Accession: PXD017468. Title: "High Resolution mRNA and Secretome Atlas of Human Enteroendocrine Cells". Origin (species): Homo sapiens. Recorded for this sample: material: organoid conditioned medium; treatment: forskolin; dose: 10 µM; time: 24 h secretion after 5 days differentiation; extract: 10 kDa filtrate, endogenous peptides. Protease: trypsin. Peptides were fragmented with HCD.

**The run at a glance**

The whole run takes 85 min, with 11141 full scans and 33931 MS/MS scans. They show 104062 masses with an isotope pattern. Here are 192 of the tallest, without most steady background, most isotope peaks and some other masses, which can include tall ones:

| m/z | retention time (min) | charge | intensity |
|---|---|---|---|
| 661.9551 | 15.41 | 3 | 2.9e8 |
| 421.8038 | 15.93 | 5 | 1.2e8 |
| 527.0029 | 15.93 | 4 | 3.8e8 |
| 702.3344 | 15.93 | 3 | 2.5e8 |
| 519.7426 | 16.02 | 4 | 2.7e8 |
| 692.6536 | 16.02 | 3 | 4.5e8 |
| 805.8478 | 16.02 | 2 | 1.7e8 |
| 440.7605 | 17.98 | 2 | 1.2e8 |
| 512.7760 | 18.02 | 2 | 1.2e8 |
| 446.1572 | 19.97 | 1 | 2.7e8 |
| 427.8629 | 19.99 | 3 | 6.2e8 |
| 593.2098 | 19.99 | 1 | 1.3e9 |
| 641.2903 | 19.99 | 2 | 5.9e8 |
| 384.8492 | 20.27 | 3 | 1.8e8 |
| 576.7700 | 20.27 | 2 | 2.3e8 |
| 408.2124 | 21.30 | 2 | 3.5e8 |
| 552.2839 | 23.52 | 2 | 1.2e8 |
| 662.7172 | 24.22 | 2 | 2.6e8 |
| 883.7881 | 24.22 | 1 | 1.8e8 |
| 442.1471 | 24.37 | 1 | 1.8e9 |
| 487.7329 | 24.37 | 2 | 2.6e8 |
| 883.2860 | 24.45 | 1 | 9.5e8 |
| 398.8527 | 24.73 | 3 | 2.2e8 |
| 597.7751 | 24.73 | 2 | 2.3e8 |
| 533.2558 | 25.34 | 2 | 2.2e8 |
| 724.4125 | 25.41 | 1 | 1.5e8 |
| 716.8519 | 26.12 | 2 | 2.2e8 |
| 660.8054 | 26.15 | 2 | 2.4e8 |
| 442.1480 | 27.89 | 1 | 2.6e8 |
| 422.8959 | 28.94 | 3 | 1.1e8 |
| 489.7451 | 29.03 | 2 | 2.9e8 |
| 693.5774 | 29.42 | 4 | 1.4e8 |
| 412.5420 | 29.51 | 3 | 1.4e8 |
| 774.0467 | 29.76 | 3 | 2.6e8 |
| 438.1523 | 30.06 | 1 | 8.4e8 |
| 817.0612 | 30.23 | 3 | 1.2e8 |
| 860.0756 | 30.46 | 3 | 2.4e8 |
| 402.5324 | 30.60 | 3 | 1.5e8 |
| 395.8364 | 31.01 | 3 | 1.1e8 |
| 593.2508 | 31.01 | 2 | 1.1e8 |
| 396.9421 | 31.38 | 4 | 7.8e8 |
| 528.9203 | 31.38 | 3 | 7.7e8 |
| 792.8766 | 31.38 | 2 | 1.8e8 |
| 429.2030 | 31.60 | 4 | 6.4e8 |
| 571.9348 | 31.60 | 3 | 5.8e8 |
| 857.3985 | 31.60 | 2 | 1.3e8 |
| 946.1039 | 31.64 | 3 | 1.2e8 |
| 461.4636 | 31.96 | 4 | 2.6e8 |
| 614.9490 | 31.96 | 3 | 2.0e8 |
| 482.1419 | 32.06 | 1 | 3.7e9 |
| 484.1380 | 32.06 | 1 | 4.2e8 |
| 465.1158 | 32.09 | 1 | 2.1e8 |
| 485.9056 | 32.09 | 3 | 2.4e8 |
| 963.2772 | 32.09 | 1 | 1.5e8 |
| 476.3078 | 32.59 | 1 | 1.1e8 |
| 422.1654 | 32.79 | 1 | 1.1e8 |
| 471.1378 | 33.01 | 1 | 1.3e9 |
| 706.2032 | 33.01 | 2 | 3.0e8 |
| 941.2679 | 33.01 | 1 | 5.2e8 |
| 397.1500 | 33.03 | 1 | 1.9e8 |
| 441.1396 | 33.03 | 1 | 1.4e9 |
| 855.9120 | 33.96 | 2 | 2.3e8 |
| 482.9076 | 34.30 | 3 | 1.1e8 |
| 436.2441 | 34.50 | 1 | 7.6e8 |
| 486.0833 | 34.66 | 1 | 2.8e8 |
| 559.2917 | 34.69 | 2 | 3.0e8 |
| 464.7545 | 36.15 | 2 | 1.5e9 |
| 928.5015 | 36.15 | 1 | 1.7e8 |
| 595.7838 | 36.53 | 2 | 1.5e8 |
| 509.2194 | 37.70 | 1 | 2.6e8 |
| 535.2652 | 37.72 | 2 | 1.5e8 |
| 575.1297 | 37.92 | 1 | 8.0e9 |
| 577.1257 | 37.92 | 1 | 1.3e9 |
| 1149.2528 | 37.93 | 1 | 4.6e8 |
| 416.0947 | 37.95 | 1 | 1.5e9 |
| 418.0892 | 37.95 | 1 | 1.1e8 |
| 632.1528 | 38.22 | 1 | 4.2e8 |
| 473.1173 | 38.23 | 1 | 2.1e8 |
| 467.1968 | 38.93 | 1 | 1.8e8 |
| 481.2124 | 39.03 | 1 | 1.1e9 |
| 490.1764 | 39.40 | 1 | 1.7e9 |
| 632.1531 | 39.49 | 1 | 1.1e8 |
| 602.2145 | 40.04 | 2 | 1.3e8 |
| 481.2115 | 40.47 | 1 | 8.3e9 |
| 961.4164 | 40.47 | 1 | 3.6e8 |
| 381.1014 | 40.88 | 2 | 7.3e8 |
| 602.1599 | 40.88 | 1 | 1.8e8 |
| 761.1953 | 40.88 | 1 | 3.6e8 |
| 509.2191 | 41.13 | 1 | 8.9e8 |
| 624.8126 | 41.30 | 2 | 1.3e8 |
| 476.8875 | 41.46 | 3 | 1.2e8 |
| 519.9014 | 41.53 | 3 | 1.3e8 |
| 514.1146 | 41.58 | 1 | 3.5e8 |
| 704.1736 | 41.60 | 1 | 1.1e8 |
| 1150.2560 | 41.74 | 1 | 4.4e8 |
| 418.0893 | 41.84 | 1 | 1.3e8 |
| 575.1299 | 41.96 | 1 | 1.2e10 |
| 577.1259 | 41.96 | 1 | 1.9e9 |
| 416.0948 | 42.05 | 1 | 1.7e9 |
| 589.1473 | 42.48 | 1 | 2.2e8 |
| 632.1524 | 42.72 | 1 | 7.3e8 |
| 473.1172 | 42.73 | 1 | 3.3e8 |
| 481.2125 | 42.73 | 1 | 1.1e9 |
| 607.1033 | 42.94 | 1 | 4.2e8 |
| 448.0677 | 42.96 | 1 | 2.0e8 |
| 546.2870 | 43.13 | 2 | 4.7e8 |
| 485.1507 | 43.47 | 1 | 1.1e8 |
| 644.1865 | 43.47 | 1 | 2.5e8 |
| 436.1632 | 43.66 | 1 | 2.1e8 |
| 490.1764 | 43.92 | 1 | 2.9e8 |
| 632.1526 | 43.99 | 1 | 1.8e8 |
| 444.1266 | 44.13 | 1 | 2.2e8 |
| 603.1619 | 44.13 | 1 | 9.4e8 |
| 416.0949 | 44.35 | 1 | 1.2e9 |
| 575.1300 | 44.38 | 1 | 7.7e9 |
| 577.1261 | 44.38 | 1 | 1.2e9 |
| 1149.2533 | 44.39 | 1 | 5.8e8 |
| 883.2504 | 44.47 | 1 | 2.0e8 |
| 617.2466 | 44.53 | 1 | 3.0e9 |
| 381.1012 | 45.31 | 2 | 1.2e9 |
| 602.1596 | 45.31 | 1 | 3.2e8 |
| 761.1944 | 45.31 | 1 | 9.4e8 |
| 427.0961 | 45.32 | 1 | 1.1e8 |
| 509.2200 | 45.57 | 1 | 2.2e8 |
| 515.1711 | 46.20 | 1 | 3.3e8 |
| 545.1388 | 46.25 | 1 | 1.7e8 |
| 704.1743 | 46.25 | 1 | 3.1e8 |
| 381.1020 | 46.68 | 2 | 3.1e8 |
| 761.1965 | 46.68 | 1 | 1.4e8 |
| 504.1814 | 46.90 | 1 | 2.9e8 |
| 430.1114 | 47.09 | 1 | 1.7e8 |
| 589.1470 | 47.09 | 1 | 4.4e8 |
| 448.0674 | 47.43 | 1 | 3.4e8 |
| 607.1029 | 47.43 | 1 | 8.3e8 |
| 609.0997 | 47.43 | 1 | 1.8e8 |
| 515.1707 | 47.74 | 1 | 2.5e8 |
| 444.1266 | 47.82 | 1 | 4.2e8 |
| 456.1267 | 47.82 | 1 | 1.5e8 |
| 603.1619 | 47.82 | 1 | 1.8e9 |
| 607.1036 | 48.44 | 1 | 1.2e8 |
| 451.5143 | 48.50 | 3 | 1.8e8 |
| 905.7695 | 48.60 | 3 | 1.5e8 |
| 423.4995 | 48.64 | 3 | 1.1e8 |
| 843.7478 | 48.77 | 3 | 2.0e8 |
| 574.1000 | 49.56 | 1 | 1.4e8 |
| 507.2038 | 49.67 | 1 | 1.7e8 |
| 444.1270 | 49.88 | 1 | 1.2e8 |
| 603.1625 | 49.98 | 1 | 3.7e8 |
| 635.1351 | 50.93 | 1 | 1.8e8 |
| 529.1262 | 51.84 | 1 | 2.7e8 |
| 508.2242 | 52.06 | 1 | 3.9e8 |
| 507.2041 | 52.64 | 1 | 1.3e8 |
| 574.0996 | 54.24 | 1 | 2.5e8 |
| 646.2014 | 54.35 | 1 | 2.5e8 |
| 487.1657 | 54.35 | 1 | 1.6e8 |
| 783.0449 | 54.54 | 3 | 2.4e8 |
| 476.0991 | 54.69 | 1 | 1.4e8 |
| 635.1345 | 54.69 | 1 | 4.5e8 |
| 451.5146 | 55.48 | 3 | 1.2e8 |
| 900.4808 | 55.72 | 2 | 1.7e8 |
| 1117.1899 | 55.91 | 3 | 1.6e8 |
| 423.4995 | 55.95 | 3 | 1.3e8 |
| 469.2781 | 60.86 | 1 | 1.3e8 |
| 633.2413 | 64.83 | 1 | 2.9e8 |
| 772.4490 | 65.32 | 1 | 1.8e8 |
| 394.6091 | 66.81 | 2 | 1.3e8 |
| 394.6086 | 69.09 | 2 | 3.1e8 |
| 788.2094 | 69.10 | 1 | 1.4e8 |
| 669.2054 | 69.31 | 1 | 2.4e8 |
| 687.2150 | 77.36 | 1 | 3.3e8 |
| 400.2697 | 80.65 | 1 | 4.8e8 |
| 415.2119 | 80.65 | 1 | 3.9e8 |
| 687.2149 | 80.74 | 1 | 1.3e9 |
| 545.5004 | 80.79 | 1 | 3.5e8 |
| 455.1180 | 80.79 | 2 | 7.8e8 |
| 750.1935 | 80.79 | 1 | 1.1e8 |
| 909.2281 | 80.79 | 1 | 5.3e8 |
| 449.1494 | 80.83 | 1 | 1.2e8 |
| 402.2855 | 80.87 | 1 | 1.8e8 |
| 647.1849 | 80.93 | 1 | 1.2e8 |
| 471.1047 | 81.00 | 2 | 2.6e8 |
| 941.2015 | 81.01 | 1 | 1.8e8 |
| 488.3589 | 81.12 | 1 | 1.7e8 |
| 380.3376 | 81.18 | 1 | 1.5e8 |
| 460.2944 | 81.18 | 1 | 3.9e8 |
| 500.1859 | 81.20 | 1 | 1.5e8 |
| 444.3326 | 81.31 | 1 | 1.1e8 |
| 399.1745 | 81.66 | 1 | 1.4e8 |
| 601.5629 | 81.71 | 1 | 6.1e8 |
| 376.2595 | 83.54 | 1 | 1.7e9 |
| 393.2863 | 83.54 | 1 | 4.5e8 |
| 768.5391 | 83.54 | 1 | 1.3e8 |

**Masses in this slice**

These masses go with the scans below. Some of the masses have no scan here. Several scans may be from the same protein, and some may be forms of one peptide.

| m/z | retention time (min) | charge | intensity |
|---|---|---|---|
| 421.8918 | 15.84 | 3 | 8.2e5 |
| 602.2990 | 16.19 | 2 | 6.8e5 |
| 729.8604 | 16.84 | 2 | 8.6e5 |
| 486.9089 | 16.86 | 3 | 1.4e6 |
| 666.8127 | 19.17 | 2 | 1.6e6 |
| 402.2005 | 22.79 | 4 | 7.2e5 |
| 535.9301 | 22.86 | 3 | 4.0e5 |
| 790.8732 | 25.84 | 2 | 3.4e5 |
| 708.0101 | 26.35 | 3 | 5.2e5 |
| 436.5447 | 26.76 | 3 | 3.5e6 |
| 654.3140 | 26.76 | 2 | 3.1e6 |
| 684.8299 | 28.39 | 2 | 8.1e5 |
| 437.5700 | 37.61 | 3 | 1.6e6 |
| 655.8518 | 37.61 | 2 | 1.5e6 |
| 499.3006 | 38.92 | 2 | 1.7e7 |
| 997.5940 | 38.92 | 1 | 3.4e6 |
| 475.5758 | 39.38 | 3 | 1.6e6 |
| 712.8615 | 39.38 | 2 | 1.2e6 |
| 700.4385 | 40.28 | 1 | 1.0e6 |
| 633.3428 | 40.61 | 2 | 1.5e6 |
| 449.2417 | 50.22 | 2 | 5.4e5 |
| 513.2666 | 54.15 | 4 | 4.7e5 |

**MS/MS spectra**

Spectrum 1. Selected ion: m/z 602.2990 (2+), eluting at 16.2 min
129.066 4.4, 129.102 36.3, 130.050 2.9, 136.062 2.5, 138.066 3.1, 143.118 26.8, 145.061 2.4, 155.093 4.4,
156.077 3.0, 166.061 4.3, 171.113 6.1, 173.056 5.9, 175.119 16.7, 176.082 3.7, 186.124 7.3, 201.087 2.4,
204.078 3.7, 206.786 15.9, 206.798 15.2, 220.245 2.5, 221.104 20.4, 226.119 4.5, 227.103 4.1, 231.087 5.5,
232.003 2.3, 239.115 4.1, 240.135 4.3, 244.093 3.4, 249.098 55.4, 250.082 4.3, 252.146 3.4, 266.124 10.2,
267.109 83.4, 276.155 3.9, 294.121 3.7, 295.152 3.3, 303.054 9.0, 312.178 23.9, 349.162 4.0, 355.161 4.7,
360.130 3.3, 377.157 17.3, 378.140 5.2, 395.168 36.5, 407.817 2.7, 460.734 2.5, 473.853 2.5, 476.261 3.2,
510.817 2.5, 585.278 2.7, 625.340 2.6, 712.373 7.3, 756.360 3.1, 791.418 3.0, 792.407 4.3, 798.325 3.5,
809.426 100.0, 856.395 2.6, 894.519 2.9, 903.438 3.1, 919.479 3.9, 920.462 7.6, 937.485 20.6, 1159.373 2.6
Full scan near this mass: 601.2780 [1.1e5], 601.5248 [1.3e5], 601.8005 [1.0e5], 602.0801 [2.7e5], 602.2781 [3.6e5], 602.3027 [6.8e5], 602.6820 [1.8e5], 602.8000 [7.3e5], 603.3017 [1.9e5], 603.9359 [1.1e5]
Ion assignments: 175.119: y1 | 312.178: y2 | 625.340: y5 | 712.373: y6 | 809.426: y7 | 937.485: y8 | 267.109: b2 | 395.168: b3 | 295.152: y2-NH3 | 791.418: y7-H2O | 792.407: y7-NH3 | 919.479: y8-H2O | 920.462: y8-NH3 | 460.734: y8-NH3++ | 249.098: b2-H2O | 377.157: b3-H2O | 378.140: b3-NH3 | 239.115: a2 | 226.119: int. QP | 266.124: int. HQ
Sequences that fit:
- EHQPSALEHR - 99%
Protein: Catalase (CAT, P00432, Bos taurus), a common contaminant

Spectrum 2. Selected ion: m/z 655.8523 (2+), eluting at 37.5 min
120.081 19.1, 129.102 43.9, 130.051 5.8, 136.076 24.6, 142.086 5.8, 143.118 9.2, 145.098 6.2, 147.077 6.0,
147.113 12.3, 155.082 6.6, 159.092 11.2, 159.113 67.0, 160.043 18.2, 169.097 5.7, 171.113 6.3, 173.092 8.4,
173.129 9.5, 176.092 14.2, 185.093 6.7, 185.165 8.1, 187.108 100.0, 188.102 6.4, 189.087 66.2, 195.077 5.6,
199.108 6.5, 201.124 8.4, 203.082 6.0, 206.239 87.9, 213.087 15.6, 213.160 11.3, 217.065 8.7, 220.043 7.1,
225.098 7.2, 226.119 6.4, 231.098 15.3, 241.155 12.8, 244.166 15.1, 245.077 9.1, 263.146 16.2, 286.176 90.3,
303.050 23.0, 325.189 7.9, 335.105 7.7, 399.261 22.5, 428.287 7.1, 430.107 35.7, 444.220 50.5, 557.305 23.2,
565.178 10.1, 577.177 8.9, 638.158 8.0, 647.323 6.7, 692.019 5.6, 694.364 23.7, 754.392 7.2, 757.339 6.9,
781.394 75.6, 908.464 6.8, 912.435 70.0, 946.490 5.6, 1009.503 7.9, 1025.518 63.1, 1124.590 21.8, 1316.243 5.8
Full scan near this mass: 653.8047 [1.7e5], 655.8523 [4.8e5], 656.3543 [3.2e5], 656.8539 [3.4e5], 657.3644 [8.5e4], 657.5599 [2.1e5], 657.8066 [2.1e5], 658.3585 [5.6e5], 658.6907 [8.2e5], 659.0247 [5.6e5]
Ion assignments: 231.098: y2 | 444.220: y4 | 557.305: y5 | 694.364: y6 | 781.394: y7 | 912.435: y8 | 1025.518: y9 | 1124.590: y10 | 187.108: b2 | 286.176: b3 | 399.261: b4 | 754.392: b7 | 213.087: y2-H2O | 169.097: b2-H2O | 159.113: a2 | 143.118: int. LG-CO | 171.113: int. LG | 185.165: int. VL-CO | 213.160: int. VL | 225.098: int. SH
Sequences that fit:
- SVVLMSHLGRPD - 99%
Protein: Phosphoglycerate kinase 1 (PGK1, P00558)

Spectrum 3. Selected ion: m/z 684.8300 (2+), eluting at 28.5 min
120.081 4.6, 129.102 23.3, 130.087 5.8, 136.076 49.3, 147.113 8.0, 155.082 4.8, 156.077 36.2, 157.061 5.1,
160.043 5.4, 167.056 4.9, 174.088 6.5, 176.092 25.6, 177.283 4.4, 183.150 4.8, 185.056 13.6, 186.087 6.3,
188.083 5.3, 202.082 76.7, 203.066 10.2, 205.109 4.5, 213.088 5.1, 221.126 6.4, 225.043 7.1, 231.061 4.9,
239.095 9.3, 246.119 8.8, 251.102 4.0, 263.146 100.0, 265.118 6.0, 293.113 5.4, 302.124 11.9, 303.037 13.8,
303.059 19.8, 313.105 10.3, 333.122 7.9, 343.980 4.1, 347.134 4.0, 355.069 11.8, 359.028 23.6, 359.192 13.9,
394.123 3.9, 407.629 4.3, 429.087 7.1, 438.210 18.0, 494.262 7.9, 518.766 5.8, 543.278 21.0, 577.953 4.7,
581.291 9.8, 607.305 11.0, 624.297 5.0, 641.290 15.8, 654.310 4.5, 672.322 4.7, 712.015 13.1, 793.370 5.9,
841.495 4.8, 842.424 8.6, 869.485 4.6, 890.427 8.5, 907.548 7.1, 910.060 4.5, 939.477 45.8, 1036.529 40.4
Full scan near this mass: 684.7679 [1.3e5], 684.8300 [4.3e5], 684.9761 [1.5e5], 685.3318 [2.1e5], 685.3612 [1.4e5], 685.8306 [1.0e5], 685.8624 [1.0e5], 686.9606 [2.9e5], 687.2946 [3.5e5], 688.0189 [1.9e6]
Ion assignments: 147.113: y1 | 359.192: y3 | 543.278: y5 | 672.322: y6 | 842.424: y8 | 939.477: y9 | 1036.529: y10 | 518.766: y10++ | 202.082: b2 | 333.122: b3 | 129.102: y1-H2O | 130.087: y1-NH3 | 654.310: y6-H2O | 185.056: b2-NH3 | 174.088: a2 | 494.262: int. PPGIE | 581.291: int. PGIEPS
Sequences that fit:
- SNMPPGIEPSPDK - 99%
Protein: Catalase (CAT, P00432, Bos taurus), a common contaminant

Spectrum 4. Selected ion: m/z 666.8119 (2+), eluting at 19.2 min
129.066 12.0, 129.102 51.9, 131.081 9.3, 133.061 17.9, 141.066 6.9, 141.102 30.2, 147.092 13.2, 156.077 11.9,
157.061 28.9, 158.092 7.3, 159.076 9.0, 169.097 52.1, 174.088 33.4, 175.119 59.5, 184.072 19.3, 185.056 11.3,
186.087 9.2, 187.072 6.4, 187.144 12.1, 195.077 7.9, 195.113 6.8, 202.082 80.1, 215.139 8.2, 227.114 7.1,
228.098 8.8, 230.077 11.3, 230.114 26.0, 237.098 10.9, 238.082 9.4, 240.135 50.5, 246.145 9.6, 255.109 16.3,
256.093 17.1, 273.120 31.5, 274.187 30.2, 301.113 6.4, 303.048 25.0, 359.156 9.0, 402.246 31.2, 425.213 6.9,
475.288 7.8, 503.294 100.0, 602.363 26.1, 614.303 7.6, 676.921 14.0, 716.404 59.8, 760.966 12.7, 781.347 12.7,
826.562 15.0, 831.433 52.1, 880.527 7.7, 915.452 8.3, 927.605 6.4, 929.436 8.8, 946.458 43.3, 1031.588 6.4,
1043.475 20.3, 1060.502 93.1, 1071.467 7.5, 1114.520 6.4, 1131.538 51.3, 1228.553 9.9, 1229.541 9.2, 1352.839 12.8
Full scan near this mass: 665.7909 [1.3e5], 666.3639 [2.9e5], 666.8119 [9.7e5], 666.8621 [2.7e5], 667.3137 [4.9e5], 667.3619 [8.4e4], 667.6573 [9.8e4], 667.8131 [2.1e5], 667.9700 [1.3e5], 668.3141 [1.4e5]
Ion assignments: 175.119: y1 | 274.187: y2 | 402.246: y3 | 503.294: y4 | 602.363: y5 | 716.404: y6 | 831.433: y7 | 946.458: y8 | 1060.502: y9 | 1131.538: y10 | 202.082: b2 | 273.120: b3 | 158.092: y1-NH3 | 929.436: y8-NH3 | 1043.475: y9-NH3 | 1114.520: y10-NH3 | 184.072: b2-H2O | 185.056: b2-NH3 | 255.109: b3-H2O | 256.093: b3-NH3 | 174.088: a2 | 131.081: int. SA-CO | 141.066: int. SA-H2O | 159.076: int. SA | 186.087: int. AN | 230.077: int. ND | 230.114: int. TQ | 301.113: int. AND
Sequences that fit:
- NSANDDNVTQVR - 99%
Protein: Catalase (CAT, P00432, Bos taurus), a common contaminant

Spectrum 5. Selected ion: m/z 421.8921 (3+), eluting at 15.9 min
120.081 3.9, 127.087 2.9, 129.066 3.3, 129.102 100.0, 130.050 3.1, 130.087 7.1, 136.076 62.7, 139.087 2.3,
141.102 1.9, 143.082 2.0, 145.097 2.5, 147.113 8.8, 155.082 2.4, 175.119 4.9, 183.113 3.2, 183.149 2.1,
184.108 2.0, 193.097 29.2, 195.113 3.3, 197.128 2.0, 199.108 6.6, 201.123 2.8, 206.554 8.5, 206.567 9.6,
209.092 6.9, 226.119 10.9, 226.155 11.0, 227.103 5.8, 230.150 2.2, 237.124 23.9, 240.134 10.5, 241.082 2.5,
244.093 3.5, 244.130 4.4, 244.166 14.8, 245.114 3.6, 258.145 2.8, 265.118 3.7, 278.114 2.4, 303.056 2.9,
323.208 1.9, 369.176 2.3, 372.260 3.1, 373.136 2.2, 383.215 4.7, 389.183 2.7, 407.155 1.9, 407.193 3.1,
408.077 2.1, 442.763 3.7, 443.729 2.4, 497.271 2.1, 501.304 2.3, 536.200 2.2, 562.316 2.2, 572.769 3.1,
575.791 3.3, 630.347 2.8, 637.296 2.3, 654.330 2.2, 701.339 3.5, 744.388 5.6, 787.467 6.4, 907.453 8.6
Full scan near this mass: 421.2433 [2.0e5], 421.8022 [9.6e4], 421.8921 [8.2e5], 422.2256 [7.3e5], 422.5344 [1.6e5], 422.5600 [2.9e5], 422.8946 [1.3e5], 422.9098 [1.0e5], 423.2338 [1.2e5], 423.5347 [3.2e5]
Ion assignments: 147.113: y1 | 244.166: y2 | 372.260: y3 | 501.304: y4 | 630.347: y5 | 744.388: y6 | 907.453: y7 | 575.791: y9++ | 129.102: y1-H2O | 130.087: y1-NH3 | 226.155: y2-H2O | 201.123: a2 | 373.136: int. NEE | 407.155: int. YNE | 407.193: int. DKY | 536.200: int. YNEE | 136.076: Imm-Y
Sequences that fit:
- LDKYNEEKPK - 99%
Protein: Catalase (CAT, P00432, Bos taurus), a common contaminant

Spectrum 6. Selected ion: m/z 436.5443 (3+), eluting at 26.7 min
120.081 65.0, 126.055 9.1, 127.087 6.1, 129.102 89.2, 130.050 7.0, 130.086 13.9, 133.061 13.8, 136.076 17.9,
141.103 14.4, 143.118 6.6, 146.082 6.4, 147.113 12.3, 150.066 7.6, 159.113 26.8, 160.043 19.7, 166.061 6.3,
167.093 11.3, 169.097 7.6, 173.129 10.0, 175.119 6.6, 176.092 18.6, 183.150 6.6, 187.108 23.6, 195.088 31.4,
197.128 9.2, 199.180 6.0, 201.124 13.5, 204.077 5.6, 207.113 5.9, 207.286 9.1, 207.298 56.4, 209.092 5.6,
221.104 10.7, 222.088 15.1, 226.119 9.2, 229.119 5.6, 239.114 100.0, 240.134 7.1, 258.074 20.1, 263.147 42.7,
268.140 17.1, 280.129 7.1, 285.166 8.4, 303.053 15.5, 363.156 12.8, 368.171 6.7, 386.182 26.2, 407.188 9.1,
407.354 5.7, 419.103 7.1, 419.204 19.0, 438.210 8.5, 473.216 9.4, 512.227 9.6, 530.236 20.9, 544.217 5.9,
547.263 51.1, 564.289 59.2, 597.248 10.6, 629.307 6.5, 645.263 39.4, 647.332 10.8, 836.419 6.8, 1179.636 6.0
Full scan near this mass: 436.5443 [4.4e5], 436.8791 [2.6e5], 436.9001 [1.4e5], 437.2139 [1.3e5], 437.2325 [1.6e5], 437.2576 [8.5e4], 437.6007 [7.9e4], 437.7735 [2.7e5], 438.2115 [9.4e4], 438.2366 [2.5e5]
Ion assignments: 133.061: y1 | 280.129: y2 | 564.289: y4 | 239.114: b2 | 386.182: b3 | 473.216: b4 | 530.236: b5 | 645.263: b6 | 419.204: y3-NH3 | 547.263: y4-NH3 | 221.104: b2-H2O | 368.171: b3-H2O | 512.227: b5-H2O | 120.081: Imm-F
Sequences that fit:
- THFSGDVQRFN - 99%
Protein: Catalase (CAT, P00432, Bos taurus), a common contaminant

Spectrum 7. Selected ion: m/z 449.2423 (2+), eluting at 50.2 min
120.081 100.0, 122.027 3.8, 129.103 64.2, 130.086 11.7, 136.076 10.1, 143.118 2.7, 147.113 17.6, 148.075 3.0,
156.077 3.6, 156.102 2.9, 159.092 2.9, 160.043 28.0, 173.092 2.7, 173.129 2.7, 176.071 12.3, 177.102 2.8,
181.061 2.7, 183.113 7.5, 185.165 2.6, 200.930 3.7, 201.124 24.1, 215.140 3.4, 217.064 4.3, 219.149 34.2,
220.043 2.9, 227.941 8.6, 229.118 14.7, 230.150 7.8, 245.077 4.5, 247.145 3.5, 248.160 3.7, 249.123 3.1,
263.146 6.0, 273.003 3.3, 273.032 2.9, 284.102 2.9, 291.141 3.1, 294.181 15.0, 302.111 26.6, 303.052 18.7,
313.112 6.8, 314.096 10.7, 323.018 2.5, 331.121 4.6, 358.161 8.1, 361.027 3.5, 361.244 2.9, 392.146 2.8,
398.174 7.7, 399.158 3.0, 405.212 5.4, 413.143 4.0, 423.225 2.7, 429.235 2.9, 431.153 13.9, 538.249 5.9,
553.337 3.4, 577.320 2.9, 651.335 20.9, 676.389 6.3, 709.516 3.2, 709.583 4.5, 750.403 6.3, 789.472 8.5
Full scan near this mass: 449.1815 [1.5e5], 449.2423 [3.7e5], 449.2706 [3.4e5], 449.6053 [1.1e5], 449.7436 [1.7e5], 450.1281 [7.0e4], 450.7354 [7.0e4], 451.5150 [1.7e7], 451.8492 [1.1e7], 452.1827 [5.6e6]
Ion assignments: 147.113: y1 | 294.181: y2 | 423.225: y3 | 538.249: y4 | 651.335: y5 | 750.403: y6 | 247.145: b2 | 129.103: y1-H2O | 130.086: y1-NH3 | 405.212: y3-H2O | 219.149: a2 | 358.161: int. LDE | 392.146: int. DEF | 120.081: Imm-F
Sequences that fit:
- FVLDEFK - 99%
Protein: Elongation factor 1-gamma (EEF1G, P26641)

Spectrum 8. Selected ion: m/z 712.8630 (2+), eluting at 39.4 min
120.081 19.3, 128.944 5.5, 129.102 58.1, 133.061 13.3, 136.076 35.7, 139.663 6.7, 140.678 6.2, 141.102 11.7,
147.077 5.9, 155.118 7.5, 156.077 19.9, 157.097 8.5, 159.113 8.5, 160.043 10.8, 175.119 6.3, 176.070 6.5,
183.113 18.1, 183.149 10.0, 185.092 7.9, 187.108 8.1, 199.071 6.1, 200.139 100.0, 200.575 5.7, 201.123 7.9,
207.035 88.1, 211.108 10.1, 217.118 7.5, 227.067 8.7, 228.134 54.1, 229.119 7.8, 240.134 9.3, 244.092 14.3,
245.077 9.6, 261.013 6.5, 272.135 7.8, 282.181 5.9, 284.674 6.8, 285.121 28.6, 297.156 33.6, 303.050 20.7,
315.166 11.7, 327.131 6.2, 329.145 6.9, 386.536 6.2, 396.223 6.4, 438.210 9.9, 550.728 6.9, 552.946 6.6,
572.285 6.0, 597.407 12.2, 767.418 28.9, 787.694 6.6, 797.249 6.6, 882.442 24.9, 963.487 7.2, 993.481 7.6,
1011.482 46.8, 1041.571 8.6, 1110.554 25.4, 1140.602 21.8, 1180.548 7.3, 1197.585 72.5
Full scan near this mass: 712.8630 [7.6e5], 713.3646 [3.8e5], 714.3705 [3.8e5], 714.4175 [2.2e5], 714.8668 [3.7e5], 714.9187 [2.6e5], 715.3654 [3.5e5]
Ion assignments: 285.121: y2 | 767.418: y7 | 882.442: y8 | 1011.482: y9 | 1110.554: y10 | 1197.585: y11 | 228.134: b2 | 315.166: b3 | 1140.602: b11 | 993.481: y9-H2O | 211.108: b2-NH3 | 297.156: b3-H2O | 396.223: b4-H2O | 200.139: a2 | 159.113: int. SV-CO | 183.113: int. LS-H2O | 187.108: int. SV | 201.123: int. LS | 227.067: int. ED-H2O | 229.119: int. VE | 245.077: int. ED
Sequences that fit:
- NLSVEDAARLAHE - 99%
Protein: Catalase (CAT, P00432, Bos taurus), a common contaminant

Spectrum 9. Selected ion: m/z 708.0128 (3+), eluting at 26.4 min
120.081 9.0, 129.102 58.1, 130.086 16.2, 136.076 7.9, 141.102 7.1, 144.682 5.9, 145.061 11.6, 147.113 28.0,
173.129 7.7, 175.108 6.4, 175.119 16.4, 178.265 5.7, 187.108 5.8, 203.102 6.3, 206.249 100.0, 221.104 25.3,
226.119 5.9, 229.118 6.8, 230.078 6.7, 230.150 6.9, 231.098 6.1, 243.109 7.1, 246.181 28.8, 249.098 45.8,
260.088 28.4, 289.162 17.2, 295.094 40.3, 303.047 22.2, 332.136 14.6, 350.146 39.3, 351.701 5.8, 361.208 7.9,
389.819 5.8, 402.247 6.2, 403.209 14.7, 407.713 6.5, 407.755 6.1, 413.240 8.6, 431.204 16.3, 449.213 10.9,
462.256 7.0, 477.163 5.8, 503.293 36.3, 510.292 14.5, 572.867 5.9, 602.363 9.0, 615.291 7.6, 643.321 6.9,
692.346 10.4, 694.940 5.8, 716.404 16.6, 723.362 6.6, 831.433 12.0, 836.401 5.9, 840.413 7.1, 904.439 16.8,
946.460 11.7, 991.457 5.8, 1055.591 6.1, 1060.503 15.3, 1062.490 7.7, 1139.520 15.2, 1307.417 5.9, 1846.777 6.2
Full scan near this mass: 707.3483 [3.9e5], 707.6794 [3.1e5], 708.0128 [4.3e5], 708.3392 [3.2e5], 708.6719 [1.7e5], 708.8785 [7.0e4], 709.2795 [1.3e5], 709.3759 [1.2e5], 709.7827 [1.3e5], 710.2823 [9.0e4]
Relative to scan 4, the neutral mass is about 789.41 Da heavier. Recurring here: that scan's y1, y3, y4, y5, y6, y7, y8 and y9.
Ion assignments: 175.119: y1 | 402.247: y3 | 503.293: y4 | 602.363: y5 | 716.404: y6 | 831.433: y7 | 946.460: y8 | 1060.503: y9 | 145.061: b2 | 260.088: b3 | 643.321: b6 | 991.457: b9 | 1062.490: b10 | 120.081: Imm-F
Sequences that fit:
- SGDVQRFNSANDDNVTQVR - 90%
Protein: Catalase (CAT, P00432, Bos taurus), a common contaminant

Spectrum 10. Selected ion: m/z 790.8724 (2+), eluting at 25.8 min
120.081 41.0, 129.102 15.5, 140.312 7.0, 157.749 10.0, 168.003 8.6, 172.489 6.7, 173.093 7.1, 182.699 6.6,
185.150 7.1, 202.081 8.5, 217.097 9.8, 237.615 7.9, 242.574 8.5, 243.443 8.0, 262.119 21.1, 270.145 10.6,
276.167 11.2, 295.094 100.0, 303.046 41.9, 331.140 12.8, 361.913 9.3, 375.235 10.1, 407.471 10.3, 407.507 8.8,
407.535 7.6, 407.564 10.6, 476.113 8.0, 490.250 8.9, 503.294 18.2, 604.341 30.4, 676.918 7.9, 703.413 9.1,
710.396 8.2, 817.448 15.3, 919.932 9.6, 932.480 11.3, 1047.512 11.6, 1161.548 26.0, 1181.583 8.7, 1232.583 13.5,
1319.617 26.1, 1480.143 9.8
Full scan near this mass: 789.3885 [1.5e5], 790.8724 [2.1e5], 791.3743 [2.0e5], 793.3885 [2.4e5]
Ion assignments: 276.167: y2 | 375.235: y3 | 503.294: y4 | 604.341: y5 | 703.413: y6 | 817.448: y7 | 932.480: y8 | 1047.512: y9 | 1161.548: y10 | 1232.583: y11 | 1319.617: y12 | 262.119: b2 | 331.140: b3-H2O | 202.081: int. NS | 120.081: Imm-F
Sequences that fit:
- FNSANDDNVTQVRT - 99%
Protein: Catalase (CAT, P00432, Bos taurus), a common contaminant

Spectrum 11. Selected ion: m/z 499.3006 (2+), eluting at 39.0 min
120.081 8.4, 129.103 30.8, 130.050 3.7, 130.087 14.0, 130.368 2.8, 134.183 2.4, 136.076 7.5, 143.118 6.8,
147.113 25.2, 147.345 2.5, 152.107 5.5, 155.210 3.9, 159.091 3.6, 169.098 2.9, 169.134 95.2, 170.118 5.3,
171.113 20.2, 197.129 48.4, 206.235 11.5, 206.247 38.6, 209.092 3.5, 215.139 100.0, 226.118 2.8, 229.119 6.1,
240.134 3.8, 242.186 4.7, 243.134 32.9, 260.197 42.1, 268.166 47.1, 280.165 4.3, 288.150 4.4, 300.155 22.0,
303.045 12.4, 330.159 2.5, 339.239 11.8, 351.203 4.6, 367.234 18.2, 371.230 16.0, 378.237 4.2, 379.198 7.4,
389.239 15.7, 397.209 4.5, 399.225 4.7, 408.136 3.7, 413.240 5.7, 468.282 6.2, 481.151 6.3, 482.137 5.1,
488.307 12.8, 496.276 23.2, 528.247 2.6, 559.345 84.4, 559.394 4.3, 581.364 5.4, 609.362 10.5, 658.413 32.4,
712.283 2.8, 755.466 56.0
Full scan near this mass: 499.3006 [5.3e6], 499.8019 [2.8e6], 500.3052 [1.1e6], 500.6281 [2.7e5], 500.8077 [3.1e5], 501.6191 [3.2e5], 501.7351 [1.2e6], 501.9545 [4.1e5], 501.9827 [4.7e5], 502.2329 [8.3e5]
Ion assignments: 147.113: y1 | 260.197: y2 | 389.239: y3 | 488.307: y4 | 559.345: y5 | 658.413: y6 | 755.466: y7 | 378.237: y7++ | 243.134: b2 | 609.362: b6 | 129.103: y1-H2O | 130.087: y1-NH3 | 242.186: y2-H2O | 371.230: y3-H2O | 215.139: a2 | 581.364: a6 | 143.118: int. VA-CO | 169.134: int. PV-CO | 171.113: int. VA | 197.129: int. PV | 229.119: int. VE | 268.166: int. PVA | 300.155: int. AVE | 367.234: int. PVAV | 397.209: int. EPVA | 399.225: int. VAVE | 413.240: int. AVEL | 496.276: int. PVAVE
Sequences that fit:
- LEPVAVELK - 99%
Protein: Phosphoglycerate kinase 1 (PGK1, P00558)

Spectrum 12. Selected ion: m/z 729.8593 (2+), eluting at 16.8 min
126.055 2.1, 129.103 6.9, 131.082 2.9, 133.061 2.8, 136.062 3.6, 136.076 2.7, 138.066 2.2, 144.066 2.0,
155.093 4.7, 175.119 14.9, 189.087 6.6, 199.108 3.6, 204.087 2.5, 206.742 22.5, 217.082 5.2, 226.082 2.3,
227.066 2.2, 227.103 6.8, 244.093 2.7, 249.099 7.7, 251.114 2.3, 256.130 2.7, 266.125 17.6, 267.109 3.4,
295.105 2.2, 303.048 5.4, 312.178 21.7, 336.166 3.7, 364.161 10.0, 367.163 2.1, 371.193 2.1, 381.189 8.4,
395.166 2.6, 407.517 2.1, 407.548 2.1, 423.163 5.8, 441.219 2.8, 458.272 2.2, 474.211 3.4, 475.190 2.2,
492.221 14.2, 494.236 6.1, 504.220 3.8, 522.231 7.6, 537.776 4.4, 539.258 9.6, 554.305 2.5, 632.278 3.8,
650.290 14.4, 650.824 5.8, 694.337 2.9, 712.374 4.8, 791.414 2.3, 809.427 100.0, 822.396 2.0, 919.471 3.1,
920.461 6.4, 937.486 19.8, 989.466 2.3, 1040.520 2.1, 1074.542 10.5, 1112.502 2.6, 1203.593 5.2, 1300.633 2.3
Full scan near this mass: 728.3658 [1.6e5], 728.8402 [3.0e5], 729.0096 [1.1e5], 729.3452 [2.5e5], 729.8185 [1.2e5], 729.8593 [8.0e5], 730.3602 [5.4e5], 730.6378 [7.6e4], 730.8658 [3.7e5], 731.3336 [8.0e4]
Against scan 1, the neutral mass is about 255.12 Da heavier. Recurring here: that scan's y1, y2, y6, y7 and y8. Shifted by that mass: scan 1's b2 to 522.231 (b5 here), b3 to 650.290 (b6 here).
Ion assignments: 175.119: y1 | 312.178: y2 | 441.219: y3 | 554.305: y4 | 712.374: y6 | 809.427: y7 | 937.486: y8 | 1074.542: y9 | 537.776: y9++ | 1203.593: y10 | 1300.633: y11 | 650.824: y11++ | 256.130: b3 | 522.231: b5 | 650.290: b6 | 791.414: y7-H2O | 919.471: y8-H2O | 920.461: y8-NH3 | 367.163: b4-H2O | 504.220: b5-H2O | 632.278: b6-H2O | 131.082: a2 | 494.236: a5 | 199.108: int. PE-CO | 227.103: int. PE | 249.099: int. EH-H2O | 266.125: int. HQ | 267.109: int. EH | 364.161: int. PEH | 395.166: int. EHQ | 492.221: int. PEHQ
Sequences that fit:
- SAPEHQPSALEHR - 99%
Protein: Catalase (CAT, P00432, Bos taurus), a common contaminant

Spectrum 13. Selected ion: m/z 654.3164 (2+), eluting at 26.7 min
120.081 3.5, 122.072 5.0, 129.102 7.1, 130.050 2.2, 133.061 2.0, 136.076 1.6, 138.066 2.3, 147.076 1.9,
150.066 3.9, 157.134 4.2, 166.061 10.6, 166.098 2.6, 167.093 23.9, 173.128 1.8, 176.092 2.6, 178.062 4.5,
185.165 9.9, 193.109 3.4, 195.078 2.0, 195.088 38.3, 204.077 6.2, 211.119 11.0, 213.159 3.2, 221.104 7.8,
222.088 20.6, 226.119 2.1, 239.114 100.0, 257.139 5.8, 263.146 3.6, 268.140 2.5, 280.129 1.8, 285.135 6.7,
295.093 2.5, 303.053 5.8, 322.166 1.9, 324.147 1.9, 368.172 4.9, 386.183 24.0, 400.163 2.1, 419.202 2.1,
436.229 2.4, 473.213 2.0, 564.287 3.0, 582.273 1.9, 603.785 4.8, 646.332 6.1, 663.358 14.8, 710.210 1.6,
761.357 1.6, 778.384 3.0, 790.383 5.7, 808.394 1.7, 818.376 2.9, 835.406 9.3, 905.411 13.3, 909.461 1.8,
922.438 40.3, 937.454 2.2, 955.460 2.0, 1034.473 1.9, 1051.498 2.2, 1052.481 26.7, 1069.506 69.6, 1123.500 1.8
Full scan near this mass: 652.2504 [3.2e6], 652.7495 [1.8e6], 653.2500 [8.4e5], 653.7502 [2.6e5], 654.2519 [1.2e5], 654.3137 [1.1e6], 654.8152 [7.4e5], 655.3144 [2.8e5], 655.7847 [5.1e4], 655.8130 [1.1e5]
Same neutral mass as scan 6, in a different charge state and at about the same time. Shared peaks include that scan's b2, b3, b4, y1, y2 and y4.
Ion assignments: 133.061: y1 | 280.129: y2 | 436.229: y3 | 564.287: y4 | 663.358: y5 | 778.384: y6 | 835.406: y7 | 922.438: y8 | 1069.506: y9 | 603.785: y10++ | 239.114: b2 | 386.183: b3 | 473.213: b4 | 419.202: y3-NH3 | 646.332: y5-NH3 | 761.357: y6-NH3 | 818.376: y7-NH3 | 905.411: y8-NH3 | 1051.498: y9-H2O | 1052.481: y9-NH3 | 221.104: b2-H2O | 368.172: b3-H2O | 211.119: a2 | 257.139: int. HF-CO | 285.135: int. HF | 120.081: Imm-F
Sequences that fit:
- THFSGDVQRFN - 90%
Protein: Catalase (CAT, P00432, Bos taurus), a common contaminant

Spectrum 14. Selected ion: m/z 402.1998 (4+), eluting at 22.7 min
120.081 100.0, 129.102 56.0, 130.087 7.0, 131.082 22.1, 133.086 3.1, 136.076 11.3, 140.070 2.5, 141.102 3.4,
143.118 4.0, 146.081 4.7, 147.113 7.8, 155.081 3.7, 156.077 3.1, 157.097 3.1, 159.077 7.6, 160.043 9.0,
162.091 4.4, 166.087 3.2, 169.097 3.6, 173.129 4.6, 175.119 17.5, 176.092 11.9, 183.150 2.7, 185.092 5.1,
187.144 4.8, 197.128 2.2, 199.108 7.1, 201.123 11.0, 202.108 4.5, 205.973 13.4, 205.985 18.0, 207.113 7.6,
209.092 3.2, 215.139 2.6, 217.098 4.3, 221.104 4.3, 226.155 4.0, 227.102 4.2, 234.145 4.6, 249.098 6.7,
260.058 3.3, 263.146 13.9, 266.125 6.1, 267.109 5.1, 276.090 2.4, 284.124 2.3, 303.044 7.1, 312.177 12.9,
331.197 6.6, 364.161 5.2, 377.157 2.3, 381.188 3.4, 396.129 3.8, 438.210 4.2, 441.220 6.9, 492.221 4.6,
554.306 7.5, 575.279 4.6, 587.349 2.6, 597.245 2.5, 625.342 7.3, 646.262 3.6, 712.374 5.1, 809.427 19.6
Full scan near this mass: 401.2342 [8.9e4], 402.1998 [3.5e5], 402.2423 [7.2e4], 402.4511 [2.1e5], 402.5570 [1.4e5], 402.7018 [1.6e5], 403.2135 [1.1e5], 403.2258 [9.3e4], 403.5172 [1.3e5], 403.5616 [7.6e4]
Compared with scan 12, this peptide measures about 147.07 Da heavier. Shared peaks include scan 12's y1, y2, y3, y4, y6 and y7.
Ion assignments: 175.119: y1 | 312.177: y2 | 441.220: y3 | 554.306: y4 | 625.342: y5 | 712.374: y6 | 809.427: y7 | 217.098: b2-H2O | 207.113: a2 | 364.161: int. PEH | 492.221: int. PEHQ | 120.081: Imm-F
Sequences that fit:
- FSAPEHQPSALEHR - 99%
Protein: Catalase (CAT, P00432, Bos taurus), a common contaminant

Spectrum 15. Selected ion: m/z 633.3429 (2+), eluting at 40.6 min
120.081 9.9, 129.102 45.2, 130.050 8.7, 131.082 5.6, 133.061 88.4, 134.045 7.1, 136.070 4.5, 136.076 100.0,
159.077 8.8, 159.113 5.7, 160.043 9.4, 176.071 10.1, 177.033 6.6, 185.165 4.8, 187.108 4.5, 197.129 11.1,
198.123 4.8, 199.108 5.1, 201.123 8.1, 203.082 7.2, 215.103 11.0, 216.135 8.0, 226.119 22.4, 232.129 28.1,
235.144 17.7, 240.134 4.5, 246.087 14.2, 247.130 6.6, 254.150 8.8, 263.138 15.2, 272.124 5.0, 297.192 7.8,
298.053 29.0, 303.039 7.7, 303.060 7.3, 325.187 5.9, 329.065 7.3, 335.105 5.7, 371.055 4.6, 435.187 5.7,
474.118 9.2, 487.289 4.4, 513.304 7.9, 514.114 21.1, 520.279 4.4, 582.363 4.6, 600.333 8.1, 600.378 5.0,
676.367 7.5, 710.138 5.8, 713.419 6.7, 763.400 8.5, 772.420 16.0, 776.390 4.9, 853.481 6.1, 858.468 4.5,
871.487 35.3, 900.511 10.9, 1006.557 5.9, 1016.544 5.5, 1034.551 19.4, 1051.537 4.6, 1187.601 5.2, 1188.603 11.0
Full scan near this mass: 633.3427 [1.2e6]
Ion assignments: 133.061: y1 | 232.129: y2 | 159.077: b2 | 487.289: b5 | 600.378: b6 | 772.420: b8 | 871.487: b9 | 1034.551: b10 | 215.103: y2-NH3 | 254.150: b3-H2O | 582.363: b6-H2O | 853.481: b9-H2O | 1016.544: b10-H2O | 131.082: a2 | 1006.557: a10 | 198.123: int. SK-H2O | 201.123: int. SL | 216.135: int. SK | 235.144: int. VY-CO | 263.138: int. VY | 272.124: int. GDV | 435.187: int. GDVY | 136.076: Imm-Y
Sequences that fit:
- ASLSKLGDVYVN - 99%
Protein: Phosphoglycerate kinase 1 (PGK1, P00558) (or a close relative)

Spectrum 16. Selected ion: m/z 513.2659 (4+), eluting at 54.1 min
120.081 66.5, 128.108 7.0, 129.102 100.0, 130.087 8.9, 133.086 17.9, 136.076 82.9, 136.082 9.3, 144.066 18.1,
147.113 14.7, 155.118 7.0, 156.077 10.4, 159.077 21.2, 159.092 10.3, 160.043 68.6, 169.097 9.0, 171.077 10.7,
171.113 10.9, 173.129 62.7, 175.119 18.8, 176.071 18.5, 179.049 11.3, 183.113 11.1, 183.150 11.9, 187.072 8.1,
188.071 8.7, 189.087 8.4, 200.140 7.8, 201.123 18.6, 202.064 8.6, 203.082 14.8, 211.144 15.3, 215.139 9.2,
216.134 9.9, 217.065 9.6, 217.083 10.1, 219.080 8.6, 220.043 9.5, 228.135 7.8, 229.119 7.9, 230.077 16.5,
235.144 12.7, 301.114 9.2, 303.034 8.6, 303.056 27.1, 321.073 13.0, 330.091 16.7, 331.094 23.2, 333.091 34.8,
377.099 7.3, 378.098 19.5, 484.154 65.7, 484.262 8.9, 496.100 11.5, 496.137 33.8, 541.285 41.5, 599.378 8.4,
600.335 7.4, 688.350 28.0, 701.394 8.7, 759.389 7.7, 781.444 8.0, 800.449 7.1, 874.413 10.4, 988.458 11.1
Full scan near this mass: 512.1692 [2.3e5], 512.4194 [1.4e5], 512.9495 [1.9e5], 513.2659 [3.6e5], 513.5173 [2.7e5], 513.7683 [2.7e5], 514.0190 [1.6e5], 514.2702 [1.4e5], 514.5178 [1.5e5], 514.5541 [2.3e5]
Ion assignments: 175.119: y1 | 484.262: y4 | 541.285: y5 | 688.350: y6 | 759.389: y7 | 874.413: y8 | 988.458: y9 | 201.123: b2 | 800.449: b8 | 183.113: b2-H2O | 173.129: a2 | 301.114: int. NDA | 120.081: Imm-F | 136.076: Imm-Y
Sequences that fit:
- SLSKLGDVYVNDAFGTAHR - 99%
Protein: Phosphoglycerate kinase 1 (PGK1, P00558) (or a close relative)

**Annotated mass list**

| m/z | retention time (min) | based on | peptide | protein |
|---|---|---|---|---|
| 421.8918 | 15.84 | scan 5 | LDKYNEEKPK | CAT of Bos taurus, a contaminant |
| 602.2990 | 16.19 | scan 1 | EHQPSALEHR | CAT of Bos taurus, a contaminant |
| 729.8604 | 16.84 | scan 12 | SAPEHQPSALEHR | CAT of Bos taurus, a contaminant |
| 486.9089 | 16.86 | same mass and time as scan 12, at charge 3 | SAPEHQPSALEHR | CAT of Bos taurus, a contaminant |
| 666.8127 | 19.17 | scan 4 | NSANDDNVTQVR | CAT of Bos taurus, a contaminant |
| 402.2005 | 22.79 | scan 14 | FSAPEHQPSALEHR | CAT of Bos taurus, a contaminant |
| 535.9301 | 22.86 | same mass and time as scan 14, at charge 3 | FSAPEHQPSALEHR | CAT of Bos taurus, a contaminant |
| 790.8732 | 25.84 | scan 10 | FNSANDDNVTQVRT | CAT of Bos taurus, a contaminant |
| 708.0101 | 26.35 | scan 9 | SGDVQRFNSANDDNVTQVR | CAT of Bos taurus, a contaminant |
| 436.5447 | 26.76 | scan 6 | THFSGDVQRFN | CAT of Bos taurus, a contaminant |
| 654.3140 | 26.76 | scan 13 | THFSGDVQRFN | CAT of Bos taurus, a contaminant |
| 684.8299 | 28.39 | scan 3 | SNMPPGIEPSPDK | CAT of Bos taurus, a contaminant |
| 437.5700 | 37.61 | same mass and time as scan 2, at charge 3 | SVVLMSHLGRPD | PGK1 |
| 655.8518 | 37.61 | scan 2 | SVVLMSHLGRPD | PGK1 |
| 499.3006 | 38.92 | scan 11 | LEPVAVELK | PGK1 |
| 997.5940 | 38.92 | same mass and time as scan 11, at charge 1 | LEPVAVELK | PGK1 |
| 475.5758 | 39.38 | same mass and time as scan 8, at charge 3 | NLSVEDAARLAHE | CAT of Bos taurus, a contaminant |
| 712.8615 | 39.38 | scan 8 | NLSVEDAARLAHE | CAT of Bos taurus, a contaminant |
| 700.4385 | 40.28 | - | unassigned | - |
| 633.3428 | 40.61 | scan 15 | ASLSKLGDVYVN | PGK1 (or a close relative) |
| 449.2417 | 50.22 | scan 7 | FVLDEFK | EEF1G |
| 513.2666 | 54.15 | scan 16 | SLSKLGDVYVNDAFGTAHR | PGK1 (or a close relative) |

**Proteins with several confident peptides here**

- Scans 1, 3, 4, 5, 6, 8, 9, 10, 12, 13 and 14: 10 peptides of Catalase (CAT, P00432, Bos taurus), a common contaminant. These scans cover residues 244-256, 337-349, 409-445 and 497-506 of its 527 residues.
- Scans 2, 11, 15 and 16: 4 peptides of Phosphoglycerate kinase 1 (PGK1, P00558). These scans cover residues 57-68, 78-86 and 152-171 of its 417 residues. 2 of the peptides could also come from a close relative.